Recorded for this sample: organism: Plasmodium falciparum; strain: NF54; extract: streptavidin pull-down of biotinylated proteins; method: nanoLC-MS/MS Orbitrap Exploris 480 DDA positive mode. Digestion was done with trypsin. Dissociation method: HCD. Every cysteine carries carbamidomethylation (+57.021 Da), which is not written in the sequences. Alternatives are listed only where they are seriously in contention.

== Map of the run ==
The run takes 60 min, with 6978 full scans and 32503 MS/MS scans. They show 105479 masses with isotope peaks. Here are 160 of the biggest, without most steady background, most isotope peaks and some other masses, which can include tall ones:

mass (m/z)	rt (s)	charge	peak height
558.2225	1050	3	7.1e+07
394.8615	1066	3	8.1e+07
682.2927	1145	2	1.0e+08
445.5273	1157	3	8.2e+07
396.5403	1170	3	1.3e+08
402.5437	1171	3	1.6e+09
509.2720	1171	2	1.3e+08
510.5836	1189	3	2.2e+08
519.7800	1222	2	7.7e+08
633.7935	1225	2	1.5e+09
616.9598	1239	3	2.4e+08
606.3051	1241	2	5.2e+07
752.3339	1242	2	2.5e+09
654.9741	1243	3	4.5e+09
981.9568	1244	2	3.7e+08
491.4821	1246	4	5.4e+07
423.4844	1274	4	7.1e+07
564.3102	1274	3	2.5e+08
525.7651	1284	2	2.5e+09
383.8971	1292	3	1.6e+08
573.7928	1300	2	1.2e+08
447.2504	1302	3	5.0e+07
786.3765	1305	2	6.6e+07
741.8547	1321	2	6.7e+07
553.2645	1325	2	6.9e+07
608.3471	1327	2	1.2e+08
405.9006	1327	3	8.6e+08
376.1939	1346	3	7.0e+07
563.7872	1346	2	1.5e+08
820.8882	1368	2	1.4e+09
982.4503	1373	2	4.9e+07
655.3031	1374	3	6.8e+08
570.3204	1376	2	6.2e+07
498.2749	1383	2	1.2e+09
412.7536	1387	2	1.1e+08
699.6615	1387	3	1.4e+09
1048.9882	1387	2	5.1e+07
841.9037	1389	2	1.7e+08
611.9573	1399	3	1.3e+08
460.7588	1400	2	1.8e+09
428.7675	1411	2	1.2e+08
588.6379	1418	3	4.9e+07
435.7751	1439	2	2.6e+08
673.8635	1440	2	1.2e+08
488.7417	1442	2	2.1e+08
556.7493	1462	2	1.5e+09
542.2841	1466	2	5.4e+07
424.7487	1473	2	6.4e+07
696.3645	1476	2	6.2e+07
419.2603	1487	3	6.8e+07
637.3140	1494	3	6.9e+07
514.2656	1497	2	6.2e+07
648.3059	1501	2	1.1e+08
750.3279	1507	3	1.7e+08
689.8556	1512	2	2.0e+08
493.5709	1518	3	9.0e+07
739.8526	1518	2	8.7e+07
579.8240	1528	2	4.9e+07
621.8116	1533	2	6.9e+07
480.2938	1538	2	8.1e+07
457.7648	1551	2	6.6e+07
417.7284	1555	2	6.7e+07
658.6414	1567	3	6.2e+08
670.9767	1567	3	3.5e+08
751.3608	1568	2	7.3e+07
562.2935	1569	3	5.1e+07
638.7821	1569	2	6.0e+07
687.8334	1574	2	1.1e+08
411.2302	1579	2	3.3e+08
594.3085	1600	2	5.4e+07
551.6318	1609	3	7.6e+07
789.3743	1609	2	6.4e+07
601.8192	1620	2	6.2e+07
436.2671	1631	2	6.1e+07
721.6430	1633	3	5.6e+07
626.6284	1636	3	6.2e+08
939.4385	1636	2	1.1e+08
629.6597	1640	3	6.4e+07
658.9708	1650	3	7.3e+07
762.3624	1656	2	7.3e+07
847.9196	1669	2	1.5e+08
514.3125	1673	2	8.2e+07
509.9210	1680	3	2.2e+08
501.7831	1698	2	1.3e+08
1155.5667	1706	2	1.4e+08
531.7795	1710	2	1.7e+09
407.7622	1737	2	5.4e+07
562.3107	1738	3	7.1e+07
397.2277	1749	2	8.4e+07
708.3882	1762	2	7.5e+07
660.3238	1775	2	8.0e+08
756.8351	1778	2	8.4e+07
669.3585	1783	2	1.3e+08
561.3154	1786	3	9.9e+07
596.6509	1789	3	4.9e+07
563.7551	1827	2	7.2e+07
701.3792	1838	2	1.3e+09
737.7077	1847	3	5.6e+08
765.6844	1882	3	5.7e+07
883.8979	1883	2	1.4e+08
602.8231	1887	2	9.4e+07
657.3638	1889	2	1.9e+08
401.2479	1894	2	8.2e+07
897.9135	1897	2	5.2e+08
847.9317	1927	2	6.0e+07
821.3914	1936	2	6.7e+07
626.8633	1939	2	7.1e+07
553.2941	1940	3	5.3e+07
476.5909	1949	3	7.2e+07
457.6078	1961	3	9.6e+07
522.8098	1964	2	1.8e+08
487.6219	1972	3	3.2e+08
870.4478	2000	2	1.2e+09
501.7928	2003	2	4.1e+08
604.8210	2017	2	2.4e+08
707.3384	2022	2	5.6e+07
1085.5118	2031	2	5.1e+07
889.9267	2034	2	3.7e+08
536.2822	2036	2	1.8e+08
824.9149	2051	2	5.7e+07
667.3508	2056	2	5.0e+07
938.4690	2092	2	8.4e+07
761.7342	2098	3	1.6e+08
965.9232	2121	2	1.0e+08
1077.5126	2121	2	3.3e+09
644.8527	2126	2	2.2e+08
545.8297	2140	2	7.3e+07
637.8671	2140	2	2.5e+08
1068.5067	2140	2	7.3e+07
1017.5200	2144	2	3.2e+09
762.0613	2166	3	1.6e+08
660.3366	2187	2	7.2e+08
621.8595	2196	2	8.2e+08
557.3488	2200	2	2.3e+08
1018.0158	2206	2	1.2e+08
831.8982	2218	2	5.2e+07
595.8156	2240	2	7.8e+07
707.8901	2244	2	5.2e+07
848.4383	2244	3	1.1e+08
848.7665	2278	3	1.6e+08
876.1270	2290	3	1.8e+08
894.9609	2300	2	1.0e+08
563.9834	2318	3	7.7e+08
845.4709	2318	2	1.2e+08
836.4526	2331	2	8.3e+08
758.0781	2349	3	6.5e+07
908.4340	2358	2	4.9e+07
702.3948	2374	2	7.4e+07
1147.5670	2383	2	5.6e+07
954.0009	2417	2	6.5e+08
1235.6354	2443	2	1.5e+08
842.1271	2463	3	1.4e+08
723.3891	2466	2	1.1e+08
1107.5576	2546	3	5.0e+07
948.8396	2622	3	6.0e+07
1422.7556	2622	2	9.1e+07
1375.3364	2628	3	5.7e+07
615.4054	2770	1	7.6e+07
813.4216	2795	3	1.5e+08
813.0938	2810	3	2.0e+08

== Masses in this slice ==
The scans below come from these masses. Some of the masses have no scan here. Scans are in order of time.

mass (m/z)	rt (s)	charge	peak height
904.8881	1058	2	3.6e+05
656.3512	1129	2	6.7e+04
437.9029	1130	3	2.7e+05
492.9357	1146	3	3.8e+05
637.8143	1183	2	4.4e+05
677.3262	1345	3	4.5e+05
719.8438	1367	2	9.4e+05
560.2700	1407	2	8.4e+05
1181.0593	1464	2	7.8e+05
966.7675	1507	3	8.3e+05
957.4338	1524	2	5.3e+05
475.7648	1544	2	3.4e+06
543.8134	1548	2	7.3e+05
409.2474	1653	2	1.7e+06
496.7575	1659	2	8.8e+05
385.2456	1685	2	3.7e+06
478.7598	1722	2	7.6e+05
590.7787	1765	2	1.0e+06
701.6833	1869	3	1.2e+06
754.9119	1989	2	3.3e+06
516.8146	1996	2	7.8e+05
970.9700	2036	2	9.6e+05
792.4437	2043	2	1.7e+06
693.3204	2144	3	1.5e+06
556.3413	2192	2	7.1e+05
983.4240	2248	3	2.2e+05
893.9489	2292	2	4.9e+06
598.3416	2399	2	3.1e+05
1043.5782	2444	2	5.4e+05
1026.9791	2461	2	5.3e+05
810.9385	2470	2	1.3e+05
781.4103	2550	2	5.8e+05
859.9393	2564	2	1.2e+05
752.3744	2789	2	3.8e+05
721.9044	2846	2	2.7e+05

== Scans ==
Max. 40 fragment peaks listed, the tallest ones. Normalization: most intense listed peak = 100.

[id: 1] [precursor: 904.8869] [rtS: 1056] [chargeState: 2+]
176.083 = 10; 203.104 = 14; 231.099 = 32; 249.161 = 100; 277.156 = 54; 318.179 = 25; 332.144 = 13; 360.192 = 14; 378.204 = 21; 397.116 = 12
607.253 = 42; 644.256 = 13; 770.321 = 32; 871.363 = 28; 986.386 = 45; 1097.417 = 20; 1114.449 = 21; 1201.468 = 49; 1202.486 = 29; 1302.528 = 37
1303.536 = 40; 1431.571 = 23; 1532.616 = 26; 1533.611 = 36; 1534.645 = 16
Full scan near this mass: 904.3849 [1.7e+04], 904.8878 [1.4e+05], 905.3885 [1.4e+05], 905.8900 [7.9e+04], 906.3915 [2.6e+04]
Explained peaks: 318.179 [y3 +GNK], 607.253 [y5 +CE], 770.321 [y6 +Y], 871.363 [y7 +T], 986.386 [y8 +D], 1114.449 [y9 +Q], 1201.468 [y10 +S], 1302.528 [y11 +T], 1431.571 [y12 +E], 1532.616 [y13 +T], 277.156 [b2 +IY], 378.204 [b3 +T], 1097.417 [y9-NH3], 360.192 [b3-H2O], 249.161 [a2], 203.104 [TE-CO internal], 231.099 [TE internal], 332.144 [TET internal], 1303.536 [y11 isotope], 1533.611 [y13 isotope]
Hits:
#1 IYTETSQDTYCEGNK (prob. 99%)

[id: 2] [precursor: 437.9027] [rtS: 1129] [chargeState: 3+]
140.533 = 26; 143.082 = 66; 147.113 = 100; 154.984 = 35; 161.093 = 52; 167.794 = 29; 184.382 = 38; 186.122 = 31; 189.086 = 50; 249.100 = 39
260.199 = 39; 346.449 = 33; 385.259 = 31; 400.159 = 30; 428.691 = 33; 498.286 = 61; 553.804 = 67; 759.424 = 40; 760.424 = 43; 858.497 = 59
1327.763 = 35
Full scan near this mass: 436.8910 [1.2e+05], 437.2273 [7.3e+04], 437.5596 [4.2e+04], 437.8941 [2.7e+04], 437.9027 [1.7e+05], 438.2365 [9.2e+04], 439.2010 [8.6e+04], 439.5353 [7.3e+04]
Explained peaks: 147.113 [y1 +K], 260.199 [y2 +I], 759.424 [y6], 858.497 [y7 +V], 498.286 [y8^2 +H], 189.086 [b2 +ST], 553.804 [y9-NH3^2], 161.093 [a2]
Hits:
#1 STQHVEEQIIK (prob. 99%)

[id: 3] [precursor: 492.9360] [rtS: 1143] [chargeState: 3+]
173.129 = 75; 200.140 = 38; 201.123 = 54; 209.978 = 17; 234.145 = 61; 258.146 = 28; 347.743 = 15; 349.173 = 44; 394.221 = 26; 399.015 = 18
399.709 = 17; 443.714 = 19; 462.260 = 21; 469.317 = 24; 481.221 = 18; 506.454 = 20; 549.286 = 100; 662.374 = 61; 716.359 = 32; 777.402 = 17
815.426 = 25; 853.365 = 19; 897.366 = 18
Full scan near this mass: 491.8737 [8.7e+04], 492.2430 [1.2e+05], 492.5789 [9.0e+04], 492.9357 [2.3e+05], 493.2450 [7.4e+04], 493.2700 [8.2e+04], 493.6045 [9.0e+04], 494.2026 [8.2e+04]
Explained peaks: 234.145 [y2 +SK], 349.173 [y3 +D], 462.260 [y4 +L], 549.286 [y5 +S], 662.374 [y6 +I], 716.359 [b6], 815.426 [b7 +V], 173.129 [IS-CO internal], 201.123 [IS internal], 258.146 [KE internal]
Hits:
#1 KKEDTNVISLDSK (prob. 99%)

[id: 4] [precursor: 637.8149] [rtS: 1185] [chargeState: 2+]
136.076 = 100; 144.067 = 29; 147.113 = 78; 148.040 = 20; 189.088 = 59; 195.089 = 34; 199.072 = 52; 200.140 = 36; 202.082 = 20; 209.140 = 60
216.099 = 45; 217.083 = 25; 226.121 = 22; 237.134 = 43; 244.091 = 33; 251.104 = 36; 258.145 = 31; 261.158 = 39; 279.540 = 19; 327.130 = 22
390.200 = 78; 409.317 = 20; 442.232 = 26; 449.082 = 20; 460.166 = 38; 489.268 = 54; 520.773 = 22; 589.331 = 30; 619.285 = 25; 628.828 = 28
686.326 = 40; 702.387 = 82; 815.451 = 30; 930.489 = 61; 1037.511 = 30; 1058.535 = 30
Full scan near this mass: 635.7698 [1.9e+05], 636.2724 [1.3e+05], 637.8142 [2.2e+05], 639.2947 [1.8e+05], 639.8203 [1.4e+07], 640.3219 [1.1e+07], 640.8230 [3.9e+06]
Explained peaks: 147.113 [y1 +K], 390.200 [y3 +NE], 489.268 [y4 +V], 702.387 [y6 +NV], 815.451 [y7 +I], 930.489 [y8 +D], 1058.535 [y9 +Q], 217.083 [b2 +DT], 460.166 [b4 +QD], 258.145 [y2-H2O], 520.773 [y9-H2O^2], 199.072 [b2-H2O], 327.130 [b3-H2O], 189.088 [a2], 216.099 [QD-CO internal], 244.091 [QD internal], 442.232 [DINV internal]
Hits:
#1 DTQDINVVNEK (prob. 99%)

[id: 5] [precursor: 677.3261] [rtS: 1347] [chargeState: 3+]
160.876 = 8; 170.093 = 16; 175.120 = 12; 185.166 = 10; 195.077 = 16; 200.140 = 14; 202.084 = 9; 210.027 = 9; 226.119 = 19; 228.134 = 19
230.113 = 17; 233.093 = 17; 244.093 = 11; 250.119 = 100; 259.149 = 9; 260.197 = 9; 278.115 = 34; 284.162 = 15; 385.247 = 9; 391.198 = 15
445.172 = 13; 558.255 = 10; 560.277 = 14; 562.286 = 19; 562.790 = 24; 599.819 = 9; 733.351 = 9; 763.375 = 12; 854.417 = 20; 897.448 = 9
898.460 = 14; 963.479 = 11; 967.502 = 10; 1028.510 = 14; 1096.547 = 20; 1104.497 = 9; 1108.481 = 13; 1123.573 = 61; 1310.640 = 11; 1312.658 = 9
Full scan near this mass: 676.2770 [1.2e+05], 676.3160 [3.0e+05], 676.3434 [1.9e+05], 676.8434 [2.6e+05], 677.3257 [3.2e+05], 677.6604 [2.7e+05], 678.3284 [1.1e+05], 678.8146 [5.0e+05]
Explained peaks: 260.197 [y2 +IK], 854.417 [y7], 967.502 [y8 +L], 1096.547 [y9 +E], 1310.640 [y11 +DV], 763.375 [y13^2 +SQ], 278.115 [b2 +NY], 391.198 [b3 +I], 250.119 [a2], 445.172 [NSQD internal]
Hits:
#1 NYINSQDVELNHDNNIK (prob. 99%)

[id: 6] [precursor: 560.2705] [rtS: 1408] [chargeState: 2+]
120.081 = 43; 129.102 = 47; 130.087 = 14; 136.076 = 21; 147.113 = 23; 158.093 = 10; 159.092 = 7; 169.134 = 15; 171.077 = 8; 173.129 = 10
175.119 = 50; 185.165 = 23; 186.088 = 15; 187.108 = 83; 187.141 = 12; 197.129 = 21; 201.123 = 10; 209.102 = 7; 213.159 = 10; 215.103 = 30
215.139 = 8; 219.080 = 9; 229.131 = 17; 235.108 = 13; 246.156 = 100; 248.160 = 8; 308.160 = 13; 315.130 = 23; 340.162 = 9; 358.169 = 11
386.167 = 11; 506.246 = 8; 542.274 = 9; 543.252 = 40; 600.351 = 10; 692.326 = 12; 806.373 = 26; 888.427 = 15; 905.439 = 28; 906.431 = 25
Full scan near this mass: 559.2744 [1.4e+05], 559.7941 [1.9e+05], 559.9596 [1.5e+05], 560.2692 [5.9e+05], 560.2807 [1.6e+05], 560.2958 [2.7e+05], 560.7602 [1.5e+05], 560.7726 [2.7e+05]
Explained peaks: 147.113 [y1 +K], 248.160 [y2 +T], 506.246 [y4 +EE], 692.326 [y5 +W], 806.373 [y6 +N], 905.439 [y7 +V], 215.103 [b2 +DV], 129.102 [y1-H2O], 130.087 [y1-NH3], 187.108 [a2], 159.092 [W immonium]
Hits:
#1 DVVNWEETK (prob. 99%)

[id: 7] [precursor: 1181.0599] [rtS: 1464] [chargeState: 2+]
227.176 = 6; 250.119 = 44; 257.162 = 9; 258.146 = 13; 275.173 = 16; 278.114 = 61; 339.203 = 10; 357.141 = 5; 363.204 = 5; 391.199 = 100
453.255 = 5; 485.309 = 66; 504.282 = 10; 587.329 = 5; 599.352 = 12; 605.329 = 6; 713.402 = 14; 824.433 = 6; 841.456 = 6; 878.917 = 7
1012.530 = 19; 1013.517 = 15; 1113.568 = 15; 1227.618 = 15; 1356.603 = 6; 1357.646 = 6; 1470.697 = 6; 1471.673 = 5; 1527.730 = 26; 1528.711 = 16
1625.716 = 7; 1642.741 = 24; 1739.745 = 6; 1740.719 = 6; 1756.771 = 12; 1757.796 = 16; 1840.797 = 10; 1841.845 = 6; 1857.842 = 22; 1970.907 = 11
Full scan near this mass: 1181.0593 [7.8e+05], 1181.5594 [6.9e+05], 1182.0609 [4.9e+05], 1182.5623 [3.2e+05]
Explained peaks: 275.173 [y2 +QK], 485.309 [y4 +PI], 599.352 [y5 +N], 713.402 [y6 +N], 841.456 [y7 +Q], 1012.530 [y9 +GN], 1113.568 [y10 +T], 1227.618 [y11 +N], 1470.697 [y13 +NE], 1527.730 [y14 +G], 1642.741 [y15 +N(deam)], 1756.771 [y16 +N], 1857.842 [y17 +T], 1970.907 [y18 +L], 278.114 [b2 +NY], 391.199 [b3 +L], 504.282 [b4 +L], 605.329 [b5 +T], 257.162 [y2-H2O], 258.146 [y2-NH3], 824.433 [y7-NH3], 1625.716 [y15-NH3], 1739.745 [y16-NH3], 1840.797 [y17-NH3], 587.329 [b5-H2O], 250.119 [a2], 363.204 [a3], 227.176 [LL internal], 339.203 [PIQ internal]
Hits:
#1 NYLLTNN(deam)GNENTGNQNNPIQK (prob. 50%)
#2 NYLLTNNGN(deam)ENTGNQNNPIQK (prob. 15%)
#3 NYLLTNNGNEN(deam)TGNQNNPIQK (prob. 10%)
Too few site-determining ions to place the modification firmly.

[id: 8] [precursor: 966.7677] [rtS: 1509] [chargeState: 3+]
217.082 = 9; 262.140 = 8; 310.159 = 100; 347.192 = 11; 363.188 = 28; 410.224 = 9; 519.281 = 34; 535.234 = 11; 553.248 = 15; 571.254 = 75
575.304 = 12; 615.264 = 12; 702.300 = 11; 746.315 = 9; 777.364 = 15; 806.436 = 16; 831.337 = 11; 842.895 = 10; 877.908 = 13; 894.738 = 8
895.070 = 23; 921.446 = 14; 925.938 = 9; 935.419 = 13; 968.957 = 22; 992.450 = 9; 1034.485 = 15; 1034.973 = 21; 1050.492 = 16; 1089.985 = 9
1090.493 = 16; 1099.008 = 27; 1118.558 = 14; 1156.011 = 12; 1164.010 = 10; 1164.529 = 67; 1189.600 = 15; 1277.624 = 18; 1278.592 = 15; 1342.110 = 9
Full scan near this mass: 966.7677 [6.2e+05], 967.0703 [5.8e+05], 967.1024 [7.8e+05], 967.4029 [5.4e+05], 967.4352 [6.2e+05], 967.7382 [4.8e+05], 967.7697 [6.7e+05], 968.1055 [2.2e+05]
Explained peaks: 262.140 [y2 +DK], 363.188 [y3 +T], 519.281 [y5 +GV], 806.436 [y8 +STV], 921.446 [y9 +D], 1050.492 [y10 +E], 1164.529 [y11 +N], 1277.624 [y12 +I], 968.957 [y18^2], 1034.485 [y19^2 +M], 1099.008 [y20^2 +E], 894.738 [y22^3 +K(bio)M], 217.082 [b2 +SE], 571.254 [b3 +K(bio)], 702.300 [b4 +M], 831.337 [b5 +E], 1089.985 [y20-H2O^2], 1090.493 [y20-NH3^2], 1156.011 [y21-NH3^2], 553.248 [b3-H2O], 615.264 [EK(bio)M internal], 895.070 [y22^3 isotope]
Hits:
#1 SEK(bio)MEMSNNTDKINEDSTVGVTDK (prob. 90%)

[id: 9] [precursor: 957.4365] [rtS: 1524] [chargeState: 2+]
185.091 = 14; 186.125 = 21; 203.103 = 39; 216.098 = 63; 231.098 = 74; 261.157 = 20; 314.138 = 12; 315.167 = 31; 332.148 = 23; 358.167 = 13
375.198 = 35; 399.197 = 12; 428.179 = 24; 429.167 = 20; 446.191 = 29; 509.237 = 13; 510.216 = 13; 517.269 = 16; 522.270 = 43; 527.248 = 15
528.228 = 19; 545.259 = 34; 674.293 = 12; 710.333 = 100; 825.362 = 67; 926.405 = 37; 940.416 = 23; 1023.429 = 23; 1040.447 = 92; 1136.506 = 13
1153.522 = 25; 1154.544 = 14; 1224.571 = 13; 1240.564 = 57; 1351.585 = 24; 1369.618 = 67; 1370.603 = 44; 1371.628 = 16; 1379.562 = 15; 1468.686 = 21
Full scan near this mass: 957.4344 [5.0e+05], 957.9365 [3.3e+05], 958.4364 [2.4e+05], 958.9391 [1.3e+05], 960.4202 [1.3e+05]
Explained peaks: 261.157 [y2 +NK], 375.198 [y3 +N], 522.270 [y4 +F], 710.333 [y6 +GM], 825.362 [y7 +N(deam)], 926.405 [y8 +T], 1040.447 [y9 +N], 1153.522 [y10 +I], 1240.564 [y11 +S], 1369.618 [y12 +E], 1468.686 [y13 +V], 231.098 [b2 +TE], 332.148 [b3 +T], 446.191 [b4 +N], 545.259 [b5 +V], 674.293 [b6 +E], 358.167 [y3-NH3], 1023.429 [y9-NH3], 1136.506 [y10-NH3], 1351.585 [y12-H2O], 314.138 [b3-H2O], 428.179 [b4-H2O], 429.167 [b4-NH3], 527.248 [b5-H2O], 528.228 [b5-NH3], 203.103 [a2], 216.098 [TN internal], 315.167 [TNV internal]
Hits:
#1 TETNVESINTN(deam)GMFNNK (prob. 99%)

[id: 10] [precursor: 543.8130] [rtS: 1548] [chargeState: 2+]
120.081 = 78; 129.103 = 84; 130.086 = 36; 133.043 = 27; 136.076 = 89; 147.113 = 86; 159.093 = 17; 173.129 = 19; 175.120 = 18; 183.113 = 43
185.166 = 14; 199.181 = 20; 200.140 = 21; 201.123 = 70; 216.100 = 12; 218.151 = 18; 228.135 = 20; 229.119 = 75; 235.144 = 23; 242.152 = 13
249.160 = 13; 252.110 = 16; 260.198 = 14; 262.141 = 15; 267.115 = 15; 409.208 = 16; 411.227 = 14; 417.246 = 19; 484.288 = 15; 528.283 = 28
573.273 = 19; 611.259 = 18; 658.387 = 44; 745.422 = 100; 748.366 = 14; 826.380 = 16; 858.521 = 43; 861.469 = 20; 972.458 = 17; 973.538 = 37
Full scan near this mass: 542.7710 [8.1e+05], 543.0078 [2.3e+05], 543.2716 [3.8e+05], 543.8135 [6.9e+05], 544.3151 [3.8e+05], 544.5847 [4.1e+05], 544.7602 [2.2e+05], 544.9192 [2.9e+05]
Explained peaks: 147.113 [y1 +K], 218.151 [y2 +A], 417.246 [y4 +QA], 658.387 [y6 +IQ], 745.422 [y7 +S], 973.538 [y9 +DL], 229.119 [b2 +LD], 129.103 [y1-H2O], 130.086 [y1-NH3], 200.140 [y2-H2O], 528.283 [y5-NH3], 411.227 [b4-H2O], 201.123 [a2], 242.152 [IQ internal]
Hits:
#1 LDLSIQQAAK (prob. 99%)

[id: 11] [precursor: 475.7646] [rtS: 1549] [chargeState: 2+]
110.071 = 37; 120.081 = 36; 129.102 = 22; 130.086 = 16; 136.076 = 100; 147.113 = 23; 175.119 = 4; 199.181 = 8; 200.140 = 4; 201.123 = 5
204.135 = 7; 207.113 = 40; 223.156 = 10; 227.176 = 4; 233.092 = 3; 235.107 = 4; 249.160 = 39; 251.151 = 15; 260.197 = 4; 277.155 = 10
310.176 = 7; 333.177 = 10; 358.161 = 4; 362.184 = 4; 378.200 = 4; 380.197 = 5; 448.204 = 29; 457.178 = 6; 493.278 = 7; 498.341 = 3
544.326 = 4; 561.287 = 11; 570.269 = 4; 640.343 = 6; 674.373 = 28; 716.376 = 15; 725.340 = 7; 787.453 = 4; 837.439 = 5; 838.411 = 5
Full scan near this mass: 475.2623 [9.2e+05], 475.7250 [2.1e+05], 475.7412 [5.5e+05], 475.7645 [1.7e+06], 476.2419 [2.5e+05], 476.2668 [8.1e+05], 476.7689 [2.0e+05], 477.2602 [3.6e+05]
Explained peaks: 147.113 [y1 +K], 310.176 [y2 +Y], 251.151 [b2 +HL], 380.197 [b3 +E], 493.278 [b4 +I], 640.343 [b5 +F], 129.102 [y1-H2O], 130.086 [y1-NH3], 277.155 [y4-NH3^2], 362.184 [b3-H2O], 223.156 [a2], 110.071 [H immonium], 120.081 [F immonium], 136.076 [Y immonium]
Hits:
#1 HLEIFYK with an M+1 precursor (prob. 75%)
#2 LDELYIGK (prob. 15%)
The fragments do not clearly separate these candidates.

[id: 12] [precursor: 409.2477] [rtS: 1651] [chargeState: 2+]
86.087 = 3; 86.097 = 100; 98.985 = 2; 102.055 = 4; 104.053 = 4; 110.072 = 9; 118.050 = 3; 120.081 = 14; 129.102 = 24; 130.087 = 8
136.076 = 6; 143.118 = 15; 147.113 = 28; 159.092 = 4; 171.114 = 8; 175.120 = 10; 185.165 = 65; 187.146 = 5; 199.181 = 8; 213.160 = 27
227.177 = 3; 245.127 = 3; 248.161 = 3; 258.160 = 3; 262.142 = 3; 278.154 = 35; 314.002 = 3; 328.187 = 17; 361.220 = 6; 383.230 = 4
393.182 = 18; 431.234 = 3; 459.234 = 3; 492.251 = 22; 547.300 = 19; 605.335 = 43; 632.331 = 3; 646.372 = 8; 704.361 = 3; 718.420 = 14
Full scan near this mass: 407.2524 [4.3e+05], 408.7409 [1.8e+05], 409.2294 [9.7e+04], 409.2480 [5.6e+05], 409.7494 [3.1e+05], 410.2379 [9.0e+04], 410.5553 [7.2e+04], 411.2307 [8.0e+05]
Explained peaks: 147.113 [y1 +K], 278.154 [y2 +M], 393.182 [y3 +D], 492.251 [y4 +V], 605.335 [y5 +I], 718.420 [y6 +L], 213.160 [b2 +VL], 129.102 [y1-H2O], 130.087 [y1-NH3], 185.165 [a2], 199.181 [LI-CO internal], 227.177 [LI internal], 328.187 [IVD internal], 86.097 [L/I immonium], 104.053 [M immonium]
Hits:
#1 VLIVDMK (prob. 99%)

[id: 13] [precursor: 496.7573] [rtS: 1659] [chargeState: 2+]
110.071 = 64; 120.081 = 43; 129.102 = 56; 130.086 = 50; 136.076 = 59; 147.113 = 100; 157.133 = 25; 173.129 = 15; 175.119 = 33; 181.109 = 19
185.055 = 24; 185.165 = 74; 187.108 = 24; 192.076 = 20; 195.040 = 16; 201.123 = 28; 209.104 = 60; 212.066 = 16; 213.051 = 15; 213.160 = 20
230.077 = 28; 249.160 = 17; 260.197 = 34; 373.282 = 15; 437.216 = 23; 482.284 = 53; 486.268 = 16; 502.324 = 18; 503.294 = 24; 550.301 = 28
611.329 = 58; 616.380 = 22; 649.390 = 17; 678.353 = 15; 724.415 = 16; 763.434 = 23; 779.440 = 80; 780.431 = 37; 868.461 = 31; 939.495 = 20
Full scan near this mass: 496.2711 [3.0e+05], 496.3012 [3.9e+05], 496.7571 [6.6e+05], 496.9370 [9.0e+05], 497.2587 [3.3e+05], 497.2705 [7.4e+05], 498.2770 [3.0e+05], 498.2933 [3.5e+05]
Explained peaks: 147.113 [y1 +K], 260.197 [y2 +I], 373.282 [y3 +L], 502.324 [y4 +E], 649.390 [y5 +F], 763.434 [y6 +N], 230.077 [b2 +DN], 129.102 [y1-H2O], 130.086 [y1-NH3], 212.066 [b2-H2O], 213.051 [b2-NH3], 120.081 [F immonium]
Hits:
#1 DNNFELIK (prob. 99%)
Looks chimeric with: AHLDIAGSLEGHLR/3 at m/z 496.94, with 175.119 [y1], 209.104 [b2], 437.216 [b4], 482.284 [y4], 550.301 [b5], 611.329 [y5], 678.353 [b7], 868.461 [y8], 939.495 [y9]

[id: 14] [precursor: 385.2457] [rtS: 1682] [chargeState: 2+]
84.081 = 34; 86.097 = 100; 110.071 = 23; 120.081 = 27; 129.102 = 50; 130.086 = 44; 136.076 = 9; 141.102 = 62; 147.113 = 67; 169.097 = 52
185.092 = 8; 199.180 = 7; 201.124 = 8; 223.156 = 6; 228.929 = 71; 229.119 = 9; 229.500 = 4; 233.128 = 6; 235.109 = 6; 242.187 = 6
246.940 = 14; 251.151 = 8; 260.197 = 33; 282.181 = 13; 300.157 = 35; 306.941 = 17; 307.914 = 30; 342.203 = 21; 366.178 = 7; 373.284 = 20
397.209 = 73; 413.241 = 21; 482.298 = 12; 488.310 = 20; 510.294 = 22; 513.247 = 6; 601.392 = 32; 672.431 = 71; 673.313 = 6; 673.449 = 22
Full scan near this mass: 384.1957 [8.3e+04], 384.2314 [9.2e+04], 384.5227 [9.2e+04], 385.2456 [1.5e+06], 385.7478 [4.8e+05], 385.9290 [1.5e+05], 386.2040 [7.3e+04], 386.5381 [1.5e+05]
Explained peaks: 147.113 [y1 +K], 260.197 [y2 +L], 373.284 [y3 +I], 488.310 [y4 +D], 601.392 [y5 +I], 672.431 [y6 +A], 169.097 [b2 +PA], 282.181 [b3 +I], 397.209 [b4 +D], 510.294 [b5 +I], 129.102 [y1-H2O], 130.086 [y1-NH3], 242.187 [y2-H2O], 141.102 [a2], 482.298 [a5], 201.124 [ID-CO internal], 229.119 [ID internal], 300.157 [AID internal], 342.203 [IDI internal], 413.241 [AIDI internal], 84.081 [K-NH3 immonium], 86.097 [L/I immonium]
Hits:
#1 PAIDILK (prob. 99%)

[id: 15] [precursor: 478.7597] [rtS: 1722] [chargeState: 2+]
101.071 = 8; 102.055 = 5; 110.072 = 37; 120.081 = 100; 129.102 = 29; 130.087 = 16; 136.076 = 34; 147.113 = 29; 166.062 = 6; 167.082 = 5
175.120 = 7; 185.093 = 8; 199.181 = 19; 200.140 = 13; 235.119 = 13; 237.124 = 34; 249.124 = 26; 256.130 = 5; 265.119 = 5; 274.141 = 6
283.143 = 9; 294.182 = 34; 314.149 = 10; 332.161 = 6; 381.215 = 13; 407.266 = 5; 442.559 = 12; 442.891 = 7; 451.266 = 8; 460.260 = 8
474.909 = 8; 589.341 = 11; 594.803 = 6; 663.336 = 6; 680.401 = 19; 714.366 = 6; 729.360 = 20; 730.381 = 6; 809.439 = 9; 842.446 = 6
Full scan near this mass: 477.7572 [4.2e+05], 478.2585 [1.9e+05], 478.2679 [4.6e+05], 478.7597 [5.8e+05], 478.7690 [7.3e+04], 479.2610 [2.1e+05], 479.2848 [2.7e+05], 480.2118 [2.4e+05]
Explained peaks: 147.113 [y1 +K], 294.182 [y2 +F], 407.266 [y3 +L], 680.401 [y6 +SSV], 809.439 [y7 +E], 663.336 [b6], 129.102 [y1-H2O], 130.087 [y1-NH3], 249.124 [a2], 256.130 [SSV-H2O internal], 274.141 [SSV internal], 102.055 [E immonium], 120.081 [F immonium]
Hits:
#1 FESSVLFK (prob. 99%)

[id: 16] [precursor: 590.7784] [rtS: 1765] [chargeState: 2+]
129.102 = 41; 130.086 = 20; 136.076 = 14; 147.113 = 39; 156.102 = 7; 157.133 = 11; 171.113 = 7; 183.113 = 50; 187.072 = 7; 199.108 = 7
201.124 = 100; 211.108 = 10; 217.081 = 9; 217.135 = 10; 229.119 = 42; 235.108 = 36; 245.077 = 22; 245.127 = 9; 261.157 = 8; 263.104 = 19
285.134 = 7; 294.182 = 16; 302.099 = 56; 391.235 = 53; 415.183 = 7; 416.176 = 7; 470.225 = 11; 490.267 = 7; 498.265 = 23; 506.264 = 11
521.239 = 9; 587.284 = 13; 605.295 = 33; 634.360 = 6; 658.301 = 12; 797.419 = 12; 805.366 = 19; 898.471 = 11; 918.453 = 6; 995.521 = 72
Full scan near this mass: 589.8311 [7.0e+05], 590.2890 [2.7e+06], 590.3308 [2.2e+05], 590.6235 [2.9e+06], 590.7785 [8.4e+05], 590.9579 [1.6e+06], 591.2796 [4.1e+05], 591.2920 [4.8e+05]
Explained peaks: 147.113 [y1 +K], 261.157 [y2 +N], 521.239 [y4 +ME], 658.301 [y5 +H], 805.366 [y6 +F], 918.453 [y7 +I], 263.104 [b2 +DF], 129.102 [y1-H2O], 130.086 [y1-NH3], 235.108 [a2]
Hits:
#1 DFIFHMENK (prob. 99%)

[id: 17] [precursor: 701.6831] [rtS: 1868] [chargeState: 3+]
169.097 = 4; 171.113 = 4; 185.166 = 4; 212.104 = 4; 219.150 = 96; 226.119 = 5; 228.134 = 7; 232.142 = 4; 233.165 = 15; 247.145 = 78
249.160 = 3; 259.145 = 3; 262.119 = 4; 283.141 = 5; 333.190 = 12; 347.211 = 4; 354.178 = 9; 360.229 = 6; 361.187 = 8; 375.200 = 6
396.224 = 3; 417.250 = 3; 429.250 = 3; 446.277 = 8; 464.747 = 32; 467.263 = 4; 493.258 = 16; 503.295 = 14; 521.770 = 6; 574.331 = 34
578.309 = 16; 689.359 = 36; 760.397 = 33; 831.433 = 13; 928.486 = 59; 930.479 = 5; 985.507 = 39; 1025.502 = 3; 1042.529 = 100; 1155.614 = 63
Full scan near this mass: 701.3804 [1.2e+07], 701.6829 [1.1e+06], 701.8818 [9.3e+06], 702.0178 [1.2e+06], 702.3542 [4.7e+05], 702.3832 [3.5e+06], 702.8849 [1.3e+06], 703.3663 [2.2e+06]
Explained peaks: 375.200 [b3 +FIN], 233.165 [a2], 347.211 [a3]
Hits:
#1 FINANEYEDVKLEYLDK (prob. 60%)
Looks chimeric with: FVLGGPAADAGLTGR/2 at m/z 701.38, with 232.142 [y2], 247.145 [b2], 333.190 [y3], 360.229 [b3], 417.250 [b4], 503.295 [y5], 574.331 [y6], 689.359 [y7], 760.397 [y8], 831.433 [y9], 928.486 [y10], 985.507 [y11], 1042.529 [y12], 1155.614 [y13]

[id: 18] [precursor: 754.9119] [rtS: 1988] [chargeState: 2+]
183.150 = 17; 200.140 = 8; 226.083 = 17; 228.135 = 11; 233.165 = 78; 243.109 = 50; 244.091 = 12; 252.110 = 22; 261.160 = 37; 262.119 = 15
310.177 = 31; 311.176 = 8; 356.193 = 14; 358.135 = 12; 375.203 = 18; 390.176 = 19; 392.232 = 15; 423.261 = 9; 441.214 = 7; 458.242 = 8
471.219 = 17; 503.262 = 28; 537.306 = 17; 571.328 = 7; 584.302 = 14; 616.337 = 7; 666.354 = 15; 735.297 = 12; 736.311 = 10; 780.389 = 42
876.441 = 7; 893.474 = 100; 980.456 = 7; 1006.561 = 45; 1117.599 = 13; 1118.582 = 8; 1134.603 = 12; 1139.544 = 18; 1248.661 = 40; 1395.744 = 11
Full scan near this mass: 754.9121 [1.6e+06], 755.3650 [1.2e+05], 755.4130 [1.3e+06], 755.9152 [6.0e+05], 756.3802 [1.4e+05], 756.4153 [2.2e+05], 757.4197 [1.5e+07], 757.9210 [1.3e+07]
Explained peaks: 310.177 [y2 +YK], 423.261 [y3 +I], 537.306 [y4 +N], 780.389 [y6 +NE], 893.474 [y7 +L], 1006.561 [y8 +I], 1248.661 [y10 +NQ], 261.160 [b2 +IF], 375.203 [b3 +N], 503.262 [b4 +Q], 876.441 [y7-NH3], 1117.599 [y9-NH3], 233.165 [a2], 200.140 [LN-CO internal], 226.083 [NE-H2O internal], 228.135 [LN internal], 243.109 [NQ internal], 244.091 [NE internal], 262.119 [FN internal], 356.193 [NQI internal], 358.135 [NEN internal], 390.176 [FNQ internal], 471.219 [LNEN internal]
Hits:
#1 IFNQILNENIYK (prob. 99%)

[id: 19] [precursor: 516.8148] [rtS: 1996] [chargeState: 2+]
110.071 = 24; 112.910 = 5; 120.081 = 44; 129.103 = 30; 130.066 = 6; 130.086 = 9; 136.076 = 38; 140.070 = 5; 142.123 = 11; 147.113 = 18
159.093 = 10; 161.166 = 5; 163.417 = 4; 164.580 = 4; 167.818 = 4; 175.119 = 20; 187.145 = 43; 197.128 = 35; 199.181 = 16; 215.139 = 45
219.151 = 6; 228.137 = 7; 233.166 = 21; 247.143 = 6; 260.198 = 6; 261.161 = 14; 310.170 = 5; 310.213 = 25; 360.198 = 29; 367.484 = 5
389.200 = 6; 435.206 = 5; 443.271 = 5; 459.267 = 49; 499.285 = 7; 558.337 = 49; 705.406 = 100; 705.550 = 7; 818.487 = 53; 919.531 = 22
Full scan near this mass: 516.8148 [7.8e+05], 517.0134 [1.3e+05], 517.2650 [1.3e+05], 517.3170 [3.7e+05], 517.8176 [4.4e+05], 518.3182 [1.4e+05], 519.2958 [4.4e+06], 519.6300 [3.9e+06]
Explained peaks: 175.119 [y1 +R], 360.198 [y4 +GAG], 459.267 [y5 +V], 558.337 [y6 +V], 705.406 [y7 +F], 818.487 [y8 +I], 919.531 [y9 +T], 215.139 [b2 +IT], 197.128 [b2-H2O], 310.213 [b3-H2O], 187.145 [a2], 219.151 [FV-CO internal], 233.166 [IF-CO internal], 247.143 [FV internal], 261.161 [IF internal], 120.081 [F immonium]
Hits:
#1 ITIFVVGAGR (prob. 99%)

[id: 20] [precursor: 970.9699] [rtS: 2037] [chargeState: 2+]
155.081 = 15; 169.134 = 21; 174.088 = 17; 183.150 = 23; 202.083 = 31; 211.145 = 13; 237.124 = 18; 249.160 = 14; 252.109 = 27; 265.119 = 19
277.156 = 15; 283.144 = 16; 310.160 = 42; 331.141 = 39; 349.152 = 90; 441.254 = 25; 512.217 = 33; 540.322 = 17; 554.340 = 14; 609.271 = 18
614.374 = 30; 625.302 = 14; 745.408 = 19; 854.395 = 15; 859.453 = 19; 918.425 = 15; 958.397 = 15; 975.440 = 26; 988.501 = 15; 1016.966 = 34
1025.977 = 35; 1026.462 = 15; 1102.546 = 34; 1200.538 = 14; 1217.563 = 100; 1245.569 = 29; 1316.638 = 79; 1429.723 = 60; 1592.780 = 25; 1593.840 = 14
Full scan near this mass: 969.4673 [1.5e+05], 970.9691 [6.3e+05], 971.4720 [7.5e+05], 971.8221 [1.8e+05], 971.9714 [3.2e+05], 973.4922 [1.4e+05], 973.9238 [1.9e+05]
Explained peaks: 614.374 [y3 +K(bio)IK], 745.408 [y4 +M], 859.453 [y5 +N], 988.501 [y6 +E], 1102.546 [y7 +N], 1217.563 [y8 +D], 1316.638 [y9 +V], 1429.723 [y10 +L], 1592.780 [y11 +Y], 202.083 [b2 +NS], 349.152 [b3 +F], 512.217 [b4 +Y], 625.302 [b5 +L], 1200.538 [y8-NH3], 331.141 [b3-H2O], 174.088 [a2], 249.160 [YL-CO internal], 277.156 [YL internal]
Hits:
#1 NSFYLVDNENMK(bio)IK (prob. 80%)
#2 NSFYLVDNENMKIK(bio) (prob. 5%)
Too few site-determining ions to place the modification firmly.

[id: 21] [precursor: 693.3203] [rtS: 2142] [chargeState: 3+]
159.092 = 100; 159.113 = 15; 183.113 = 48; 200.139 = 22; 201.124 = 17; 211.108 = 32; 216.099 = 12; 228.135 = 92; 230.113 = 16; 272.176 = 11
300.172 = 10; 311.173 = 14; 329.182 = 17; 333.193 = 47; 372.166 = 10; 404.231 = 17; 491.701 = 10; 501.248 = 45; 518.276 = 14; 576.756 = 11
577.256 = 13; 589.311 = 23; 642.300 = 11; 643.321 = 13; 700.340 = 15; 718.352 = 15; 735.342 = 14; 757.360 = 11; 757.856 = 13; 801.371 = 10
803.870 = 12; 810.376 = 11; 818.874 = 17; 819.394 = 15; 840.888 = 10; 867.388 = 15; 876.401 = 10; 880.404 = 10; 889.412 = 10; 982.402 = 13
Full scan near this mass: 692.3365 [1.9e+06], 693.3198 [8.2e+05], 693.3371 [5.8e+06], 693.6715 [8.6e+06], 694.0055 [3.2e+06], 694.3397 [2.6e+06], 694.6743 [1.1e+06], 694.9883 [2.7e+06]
Explained peaks: no ion series assigned
Hits: no confident match

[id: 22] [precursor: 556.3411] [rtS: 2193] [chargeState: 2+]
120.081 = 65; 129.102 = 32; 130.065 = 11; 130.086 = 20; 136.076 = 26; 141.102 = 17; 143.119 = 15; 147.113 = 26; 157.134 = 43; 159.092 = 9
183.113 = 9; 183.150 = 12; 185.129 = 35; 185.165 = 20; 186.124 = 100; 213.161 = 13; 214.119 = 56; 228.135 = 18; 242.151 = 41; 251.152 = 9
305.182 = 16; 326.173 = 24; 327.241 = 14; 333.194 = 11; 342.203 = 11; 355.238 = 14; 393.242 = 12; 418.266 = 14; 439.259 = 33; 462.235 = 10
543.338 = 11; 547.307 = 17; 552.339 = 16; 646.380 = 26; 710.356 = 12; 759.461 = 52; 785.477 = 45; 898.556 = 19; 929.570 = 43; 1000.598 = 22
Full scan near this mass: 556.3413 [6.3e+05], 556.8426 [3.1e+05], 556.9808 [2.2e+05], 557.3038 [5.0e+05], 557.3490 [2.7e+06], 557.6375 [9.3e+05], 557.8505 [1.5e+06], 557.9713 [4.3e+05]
Explained peaks: 147.113 [y1 +K], 785.477 [y7], 393.242 [y7^2], 898.556 [y8 +L], 214.119 [b2 +NV], 129.102 [y1-H2O], 130.086 [y1-NH3], 186.124 [a2], 326.173 [PID internal], 342.203 [IDL internal], 439.259 [LPID internal], 552.339 [PIDLI internal]
Hits:
#1 NVLPIDLISK (prob. 90%)

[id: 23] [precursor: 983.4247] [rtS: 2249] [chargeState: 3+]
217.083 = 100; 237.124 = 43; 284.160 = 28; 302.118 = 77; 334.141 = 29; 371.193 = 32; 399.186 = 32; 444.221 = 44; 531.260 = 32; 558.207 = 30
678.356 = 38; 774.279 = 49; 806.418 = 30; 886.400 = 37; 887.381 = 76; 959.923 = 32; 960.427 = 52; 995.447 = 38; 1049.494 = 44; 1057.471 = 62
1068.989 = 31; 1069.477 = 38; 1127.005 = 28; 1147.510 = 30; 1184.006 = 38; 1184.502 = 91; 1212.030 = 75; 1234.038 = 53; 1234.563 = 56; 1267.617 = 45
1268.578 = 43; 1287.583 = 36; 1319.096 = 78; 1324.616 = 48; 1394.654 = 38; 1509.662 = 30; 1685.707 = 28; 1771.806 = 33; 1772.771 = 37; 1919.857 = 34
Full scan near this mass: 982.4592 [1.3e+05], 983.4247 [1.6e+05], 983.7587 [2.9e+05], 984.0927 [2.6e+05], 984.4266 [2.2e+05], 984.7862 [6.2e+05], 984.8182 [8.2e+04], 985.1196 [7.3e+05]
Explained peaks: 678.356 [y5], 806.418 [y6 +Q], 1049.494 [y8 +NE], 1394.654 [y11 +CGK], 1509.662 [y12 +D], 886.400 [y14^2 +FD], 959.923 [y15^2 +F], 995.447 [y16^2 +A], 1068.989 [y17^2 +F], 1184.006 [y19^2 +DD], 302.118 [b3-H2O], 334.141 [DFA internal], 960.427 [y15^2 isotope], 1184.502 [y19^2 isotope]
Hits:
#1 MSTYVDDFAFFDDCGKNEQFLNER (prob. 90%)

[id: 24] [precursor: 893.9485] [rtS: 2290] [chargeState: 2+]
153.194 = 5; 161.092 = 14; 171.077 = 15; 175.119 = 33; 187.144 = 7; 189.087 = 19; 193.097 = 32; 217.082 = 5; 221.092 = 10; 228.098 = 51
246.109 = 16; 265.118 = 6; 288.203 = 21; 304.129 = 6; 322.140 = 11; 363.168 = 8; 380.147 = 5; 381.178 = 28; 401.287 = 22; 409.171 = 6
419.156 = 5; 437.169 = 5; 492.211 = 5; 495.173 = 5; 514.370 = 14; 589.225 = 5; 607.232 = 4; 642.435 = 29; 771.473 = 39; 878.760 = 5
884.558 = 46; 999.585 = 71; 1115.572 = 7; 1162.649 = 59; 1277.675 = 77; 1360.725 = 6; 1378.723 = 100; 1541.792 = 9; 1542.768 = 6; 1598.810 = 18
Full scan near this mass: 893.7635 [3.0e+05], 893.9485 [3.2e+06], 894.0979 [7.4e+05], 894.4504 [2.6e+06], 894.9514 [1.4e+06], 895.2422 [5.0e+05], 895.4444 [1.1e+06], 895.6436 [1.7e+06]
Explained peaks: 175.119 [y1 +R], 288.203 [y2 +L], 401.287 [y3 +I], 514.370 [y4 +I], 642.435 [y5 +Q], 771.473 [y6 +E], 884.558 [y7 +L], 999.585 [y8 +D], 1162.649 [y9 +Y], 1277.675 [y10 +D], 1378.723 [y11 +T], 1541.792 [y12 +Y], 1598.810 [y13 +G], 189.087 [b2 +ST], 246.109 [b3 +G], 409.171 [b4 +Y], 171.077 [b2-H2O], 228.098 [b3-H2O], 492.211 [b5-H2O], 607.232 [b6-H2O], 161.092 [a2], 381.178 [a4], 193.097 [GY-CO internal], 217.082 [TD internal], 221.092 [GY internal], 265.118 [YT internal], 304.129 [TGY-H2O internal], 322.140 [TGY internal], 380.147 [YTD internal], 437.169 [GYTD internal], 495.173 [TDYD internal]
Hits:
#1 STGYTDYDLEQIILR (prob. 99%)

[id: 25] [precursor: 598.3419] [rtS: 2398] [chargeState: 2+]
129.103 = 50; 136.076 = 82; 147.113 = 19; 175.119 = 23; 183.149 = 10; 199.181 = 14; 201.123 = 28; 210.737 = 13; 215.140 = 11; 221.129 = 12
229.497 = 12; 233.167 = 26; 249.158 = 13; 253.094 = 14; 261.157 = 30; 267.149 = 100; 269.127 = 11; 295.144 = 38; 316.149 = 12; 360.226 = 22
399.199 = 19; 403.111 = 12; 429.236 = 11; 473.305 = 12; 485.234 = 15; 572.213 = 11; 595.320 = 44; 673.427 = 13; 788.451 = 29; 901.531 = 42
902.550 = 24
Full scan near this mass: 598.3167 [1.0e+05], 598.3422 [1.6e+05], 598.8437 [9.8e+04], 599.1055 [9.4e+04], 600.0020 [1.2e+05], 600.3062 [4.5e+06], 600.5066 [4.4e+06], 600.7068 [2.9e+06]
Explained peaks: 147.113 [y1 +K], 261.157 [y2 +N], 360.226 [y3 +V], 473.305 [y4 +L], 673.427 [y6 +SI], 788.451 [y7 +D], 901.531 [y8 +L], 295.144 [b2 +FF], 129.103 [y1-H2O], 267.149 [a2], 316.149 [LDS internal], 429.236 [LDSI internal]
Hits:
#1 FFLDSILVNK (prob. 99%)

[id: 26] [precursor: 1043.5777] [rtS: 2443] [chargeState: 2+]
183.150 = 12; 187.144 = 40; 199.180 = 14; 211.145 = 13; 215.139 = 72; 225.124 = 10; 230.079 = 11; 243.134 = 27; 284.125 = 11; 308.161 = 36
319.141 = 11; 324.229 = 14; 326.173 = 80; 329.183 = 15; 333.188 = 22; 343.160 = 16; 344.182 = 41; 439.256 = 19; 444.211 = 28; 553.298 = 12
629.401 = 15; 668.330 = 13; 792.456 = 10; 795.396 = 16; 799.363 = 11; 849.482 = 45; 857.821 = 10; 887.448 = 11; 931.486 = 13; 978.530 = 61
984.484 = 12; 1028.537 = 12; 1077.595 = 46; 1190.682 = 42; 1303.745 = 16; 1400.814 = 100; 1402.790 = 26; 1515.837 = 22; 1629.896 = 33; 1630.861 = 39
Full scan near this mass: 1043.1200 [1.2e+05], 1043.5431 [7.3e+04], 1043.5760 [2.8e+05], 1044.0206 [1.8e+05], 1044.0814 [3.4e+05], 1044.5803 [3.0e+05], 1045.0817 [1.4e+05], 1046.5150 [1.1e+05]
Explained peaks: 629.401 [y5], 792.456 [y6 +Y], 849.482 [y7 +G], 978.530 [y8 +E], 1077.595 [y9 +V], 1190.682 [y10 +L], 1303.745 [y11 +I], 1400.814 [y12 +P], 1515.837 [y13 +D], 1629.896 [y14 +N], 243.134 [b2 +EI], 344.182 [b3 +T], 225.124 [b2-H2O], 326.173 [b3-H2O], 439.256 [b4-H2O], 553.298 [b5-H2O], 668.330 [b6-H2O], 215.139 [a2], 183.150 [PI-CO internal], 211.145 [PI internal], 230.079 [ND internal], 324.229 [PIL internal], 329.183 [TIN internal], 343.160 [IND internal], 444.211 [TIND internal]
Hits:
#1 EITINDPILVEGYQQIIK (prob. 99%)

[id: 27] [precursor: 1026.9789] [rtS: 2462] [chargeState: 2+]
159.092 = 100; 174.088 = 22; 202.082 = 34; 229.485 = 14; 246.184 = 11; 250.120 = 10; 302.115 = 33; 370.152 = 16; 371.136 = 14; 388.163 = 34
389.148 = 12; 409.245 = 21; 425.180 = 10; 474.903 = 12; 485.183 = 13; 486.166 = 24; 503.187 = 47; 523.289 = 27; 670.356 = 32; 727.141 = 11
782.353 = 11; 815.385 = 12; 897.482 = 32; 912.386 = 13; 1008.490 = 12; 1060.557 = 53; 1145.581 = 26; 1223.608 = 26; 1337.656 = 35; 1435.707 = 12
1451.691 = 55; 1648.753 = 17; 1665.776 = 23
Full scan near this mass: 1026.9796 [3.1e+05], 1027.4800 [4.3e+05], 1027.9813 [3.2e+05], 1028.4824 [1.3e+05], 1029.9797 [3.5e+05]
Explained peaks: 246.184 [y2 +VK], 409.245 [y3 +Y], 523.289 [y4 +N], 670.356 [y5 +F], 897.482 [y7 +NI], 1060.557 [y8 +Y], 1223.608 [y9 +Y], 1337.656 [y10 +N], 1451.691 [y11 +N], 1665.776 [y13 +DV], 202.082 [b2 +NS], 388.163 [b3 +W], 503.187 [b4 +D], 1648.753 [y13-NH3], 370.152 [b3-H2O], 371.136 [b3-NH3], 485.183 [b4-H2O], 486.166 [b4-NH3], 174.088 [a2], 302.115 [WD internal], 389.148 [SWD internal], 425.180 [FNY internal], 159.092 [W immonium]
Hits:
#1 NSWDVNNYYNIFNYVK (prob. 99%)

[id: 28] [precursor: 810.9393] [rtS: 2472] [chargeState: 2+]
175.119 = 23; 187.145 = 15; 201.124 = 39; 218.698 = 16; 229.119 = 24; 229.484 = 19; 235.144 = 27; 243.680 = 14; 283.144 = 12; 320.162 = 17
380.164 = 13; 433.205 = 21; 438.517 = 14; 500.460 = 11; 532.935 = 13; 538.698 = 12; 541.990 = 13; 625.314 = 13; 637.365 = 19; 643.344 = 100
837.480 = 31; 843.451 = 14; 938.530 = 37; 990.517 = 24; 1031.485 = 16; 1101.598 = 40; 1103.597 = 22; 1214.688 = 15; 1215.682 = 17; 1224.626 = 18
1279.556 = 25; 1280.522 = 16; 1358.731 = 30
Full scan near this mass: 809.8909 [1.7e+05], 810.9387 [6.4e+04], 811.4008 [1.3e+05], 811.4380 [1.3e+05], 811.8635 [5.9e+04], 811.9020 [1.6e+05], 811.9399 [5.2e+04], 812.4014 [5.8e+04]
Explained peaks: 175.119 [y1 +R], 637.365 [y5], 837.480 [y7 +SL], 938.530 [y8 +T], 1101.598 [y9 +Y], 1214.688 [y10 +L], 1358.731 [y12 +GS], 320.162 [b3 +VYG], 235.144 [a2], 1215.682 [y10 isotope]
Hits:
#1 VYGSLYTSLFTTLR (prob. 99%)

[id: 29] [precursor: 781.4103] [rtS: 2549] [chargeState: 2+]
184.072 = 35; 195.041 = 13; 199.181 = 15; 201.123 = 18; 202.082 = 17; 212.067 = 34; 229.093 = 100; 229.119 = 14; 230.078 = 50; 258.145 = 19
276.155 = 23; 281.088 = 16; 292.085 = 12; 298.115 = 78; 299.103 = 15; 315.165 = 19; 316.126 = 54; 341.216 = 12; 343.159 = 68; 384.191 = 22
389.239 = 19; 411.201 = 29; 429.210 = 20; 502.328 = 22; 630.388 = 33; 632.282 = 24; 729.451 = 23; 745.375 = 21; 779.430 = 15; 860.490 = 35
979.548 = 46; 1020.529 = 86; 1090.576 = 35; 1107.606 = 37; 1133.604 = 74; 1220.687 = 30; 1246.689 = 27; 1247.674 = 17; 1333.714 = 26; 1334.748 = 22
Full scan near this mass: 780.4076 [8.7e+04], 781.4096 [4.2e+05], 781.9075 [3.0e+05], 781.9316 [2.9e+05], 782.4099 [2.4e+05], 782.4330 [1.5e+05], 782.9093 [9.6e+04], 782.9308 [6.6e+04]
Explained peaks: 276.155 [y2 +EK], 389.239 [y3 +I], 502.328 [y4 +L], 630.388 [y5 +Q], 729.451 [y6 +V], 860.490 [y7 +M], 1020.529 [y8 +C], 1133.604 [y9 +L], 1246.689 [y10 +L], 1333.714 [y11 +S], 229.093 [b2 +NN], 316.126 [b3 +S], 429.210 [b4 +L], 258.145 [y2-H2O], 212.067 [b2-NH3], 298.115 [b3-H2O], 299.103 [b3-NH3], 411.201 [b4-H2O], 184.072 [NS-H2O internal], 201.123 [SL internal], 202.082 [NS internal], 315.165 [NSL internal], 341.216 [VQL internal]
Hits:
#1 NNSLLCMVQLIEK (prob. 99%)
Looks chimeric with: NDLLQSLFDEIKK/2 at m/z 781.93, with 230.078 [b2], 343.159 [b3], 779.430 [y6], 979.548 [y8], 1107.606 [y9], 1220.687 [y10]

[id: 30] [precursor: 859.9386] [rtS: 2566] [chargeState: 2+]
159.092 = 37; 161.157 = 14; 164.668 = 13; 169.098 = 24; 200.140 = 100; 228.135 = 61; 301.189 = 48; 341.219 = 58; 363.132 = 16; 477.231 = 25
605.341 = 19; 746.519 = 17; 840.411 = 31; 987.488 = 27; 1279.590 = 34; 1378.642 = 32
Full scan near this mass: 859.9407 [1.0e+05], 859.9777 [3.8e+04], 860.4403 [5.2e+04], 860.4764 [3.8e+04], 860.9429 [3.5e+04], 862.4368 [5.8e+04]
Explained peaks: 477.231 [y4], 840.411 [y7 +YSL], 987.488 [y8 +F], 1279.590 [y10 +EY], 228.135 [b2 +NL], 341.219 [b3 +L], 200.140 [a2]
Hits:
#1 NLLVEYFYSLSNEK (prob. 90%)

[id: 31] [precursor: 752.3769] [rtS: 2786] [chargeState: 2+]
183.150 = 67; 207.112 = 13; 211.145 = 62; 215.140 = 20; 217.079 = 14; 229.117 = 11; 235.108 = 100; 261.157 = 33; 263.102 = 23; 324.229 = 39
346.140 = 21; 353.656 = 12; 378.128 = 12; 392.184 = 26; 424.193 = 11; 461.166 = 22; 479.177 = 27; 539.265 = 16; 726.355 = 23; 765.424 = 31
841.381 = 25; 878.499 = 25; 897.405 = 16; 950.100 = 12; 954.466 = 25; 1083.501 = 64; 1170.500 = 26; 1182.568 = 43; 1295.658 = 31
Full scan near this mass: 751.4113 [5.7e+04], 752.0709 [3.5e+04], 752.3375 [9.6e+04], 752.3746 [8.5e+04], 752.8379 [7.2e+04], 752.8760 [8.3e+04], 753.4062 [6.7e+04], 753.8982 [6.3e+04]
Explained peaks: 261.157 [y2 +NK], 765.424 [y6], 878.499 [y7 +I], 263.102 [b2 +DF], 378.128 [b3 +D], 479.177 [b4 +T], 461.166 [b4-H2O], 235.108 [a2], 392.184 [IYD internal]
Hits:
#1 DFDTFIYDIINK (prob. 99%)

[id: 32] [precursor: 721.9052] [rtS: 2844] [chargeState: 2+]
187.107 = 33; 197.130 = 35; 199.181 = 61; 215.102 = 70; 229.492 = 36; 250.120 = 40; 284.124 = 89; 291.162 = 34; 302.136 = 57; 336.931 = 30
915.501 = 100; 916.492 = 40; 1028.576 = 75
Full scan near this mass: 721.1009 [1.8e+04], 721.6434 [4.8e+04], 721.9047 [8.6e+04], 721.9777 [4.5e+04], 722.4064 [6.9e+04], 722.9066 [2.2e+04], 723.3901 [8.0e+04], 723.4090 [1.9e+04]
Explained peaks: 915.501 [y7], 1028.576 [y8 +I], 215.102 [b2 +VD], 302.136 [b3 +S], 284.124 [b3-H2O], 187.107 [a2]
Hits:
#1 VDSLIFLTYLMK (prob. 90%)

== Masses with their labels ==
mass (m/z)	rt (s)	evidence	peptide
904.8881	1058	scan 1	IYTETSQDTYCEGNK
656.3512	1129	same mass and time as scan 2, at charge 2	STQHVEEQIIK
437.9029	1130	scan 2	STQHVEEQIIK
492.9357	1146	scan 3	KKEDTNVISLDSK
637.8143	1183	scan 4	DTQDINVVNEK
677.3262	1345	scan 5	NYINSQDVELNHDNNIK
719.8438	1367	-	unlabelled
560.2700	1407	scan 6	DVVNWEETK
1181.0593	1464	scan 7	NYLLTNN(deam)GNENTGNQNNPIQK (uncertain)
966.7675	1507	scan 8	SEK(bio)MEMSNNTDKINEDSTVGVTDK
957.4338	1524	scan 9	TETNVESINTN(deam)GMFNNK
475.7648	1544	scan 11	HLEIFYK with an M+1 precursor (uncertain)
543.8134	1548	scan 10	LDLSIQQAAK
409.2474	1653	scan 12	VLIVDMK
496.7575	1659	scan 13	DNNFELIK
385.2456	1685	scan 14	PAIDILK
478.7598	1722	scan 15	FESSVLFK
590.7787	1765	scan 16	DFIFHMENK
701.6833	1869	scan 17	FINANEYEDVKLEYLDK (uncertain)
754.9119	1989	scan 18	IFNQILNENIYK
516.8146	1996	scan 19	ITIFVVGAGR
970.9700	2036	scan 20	NSFYLVDNENMK(bio)IK (site uncertain)
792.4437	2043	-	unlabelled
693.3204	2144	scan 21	unlabelled
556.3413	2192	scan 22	NVLPIDLISK
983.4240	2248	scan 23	MSTYVDDFAFFDDCGKNEQFLNER
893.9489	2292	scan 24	STGYTDYDLEQIILR
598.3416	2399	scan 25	FFLDSILVNK
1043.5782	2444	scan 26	EITINDPILVEGYQQIIK
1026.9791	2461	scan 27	NSWDVNNYYNIFNYVK
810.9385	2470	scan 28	VYGSLYTSLFTTLR
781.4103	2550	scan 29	NNSLLCMVQLIEK
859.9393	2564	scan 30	NLLVEYFYSLSNEK
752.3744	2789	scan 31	DFDTFIYDIINK
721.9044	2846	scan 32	VDSLIFLTYLMK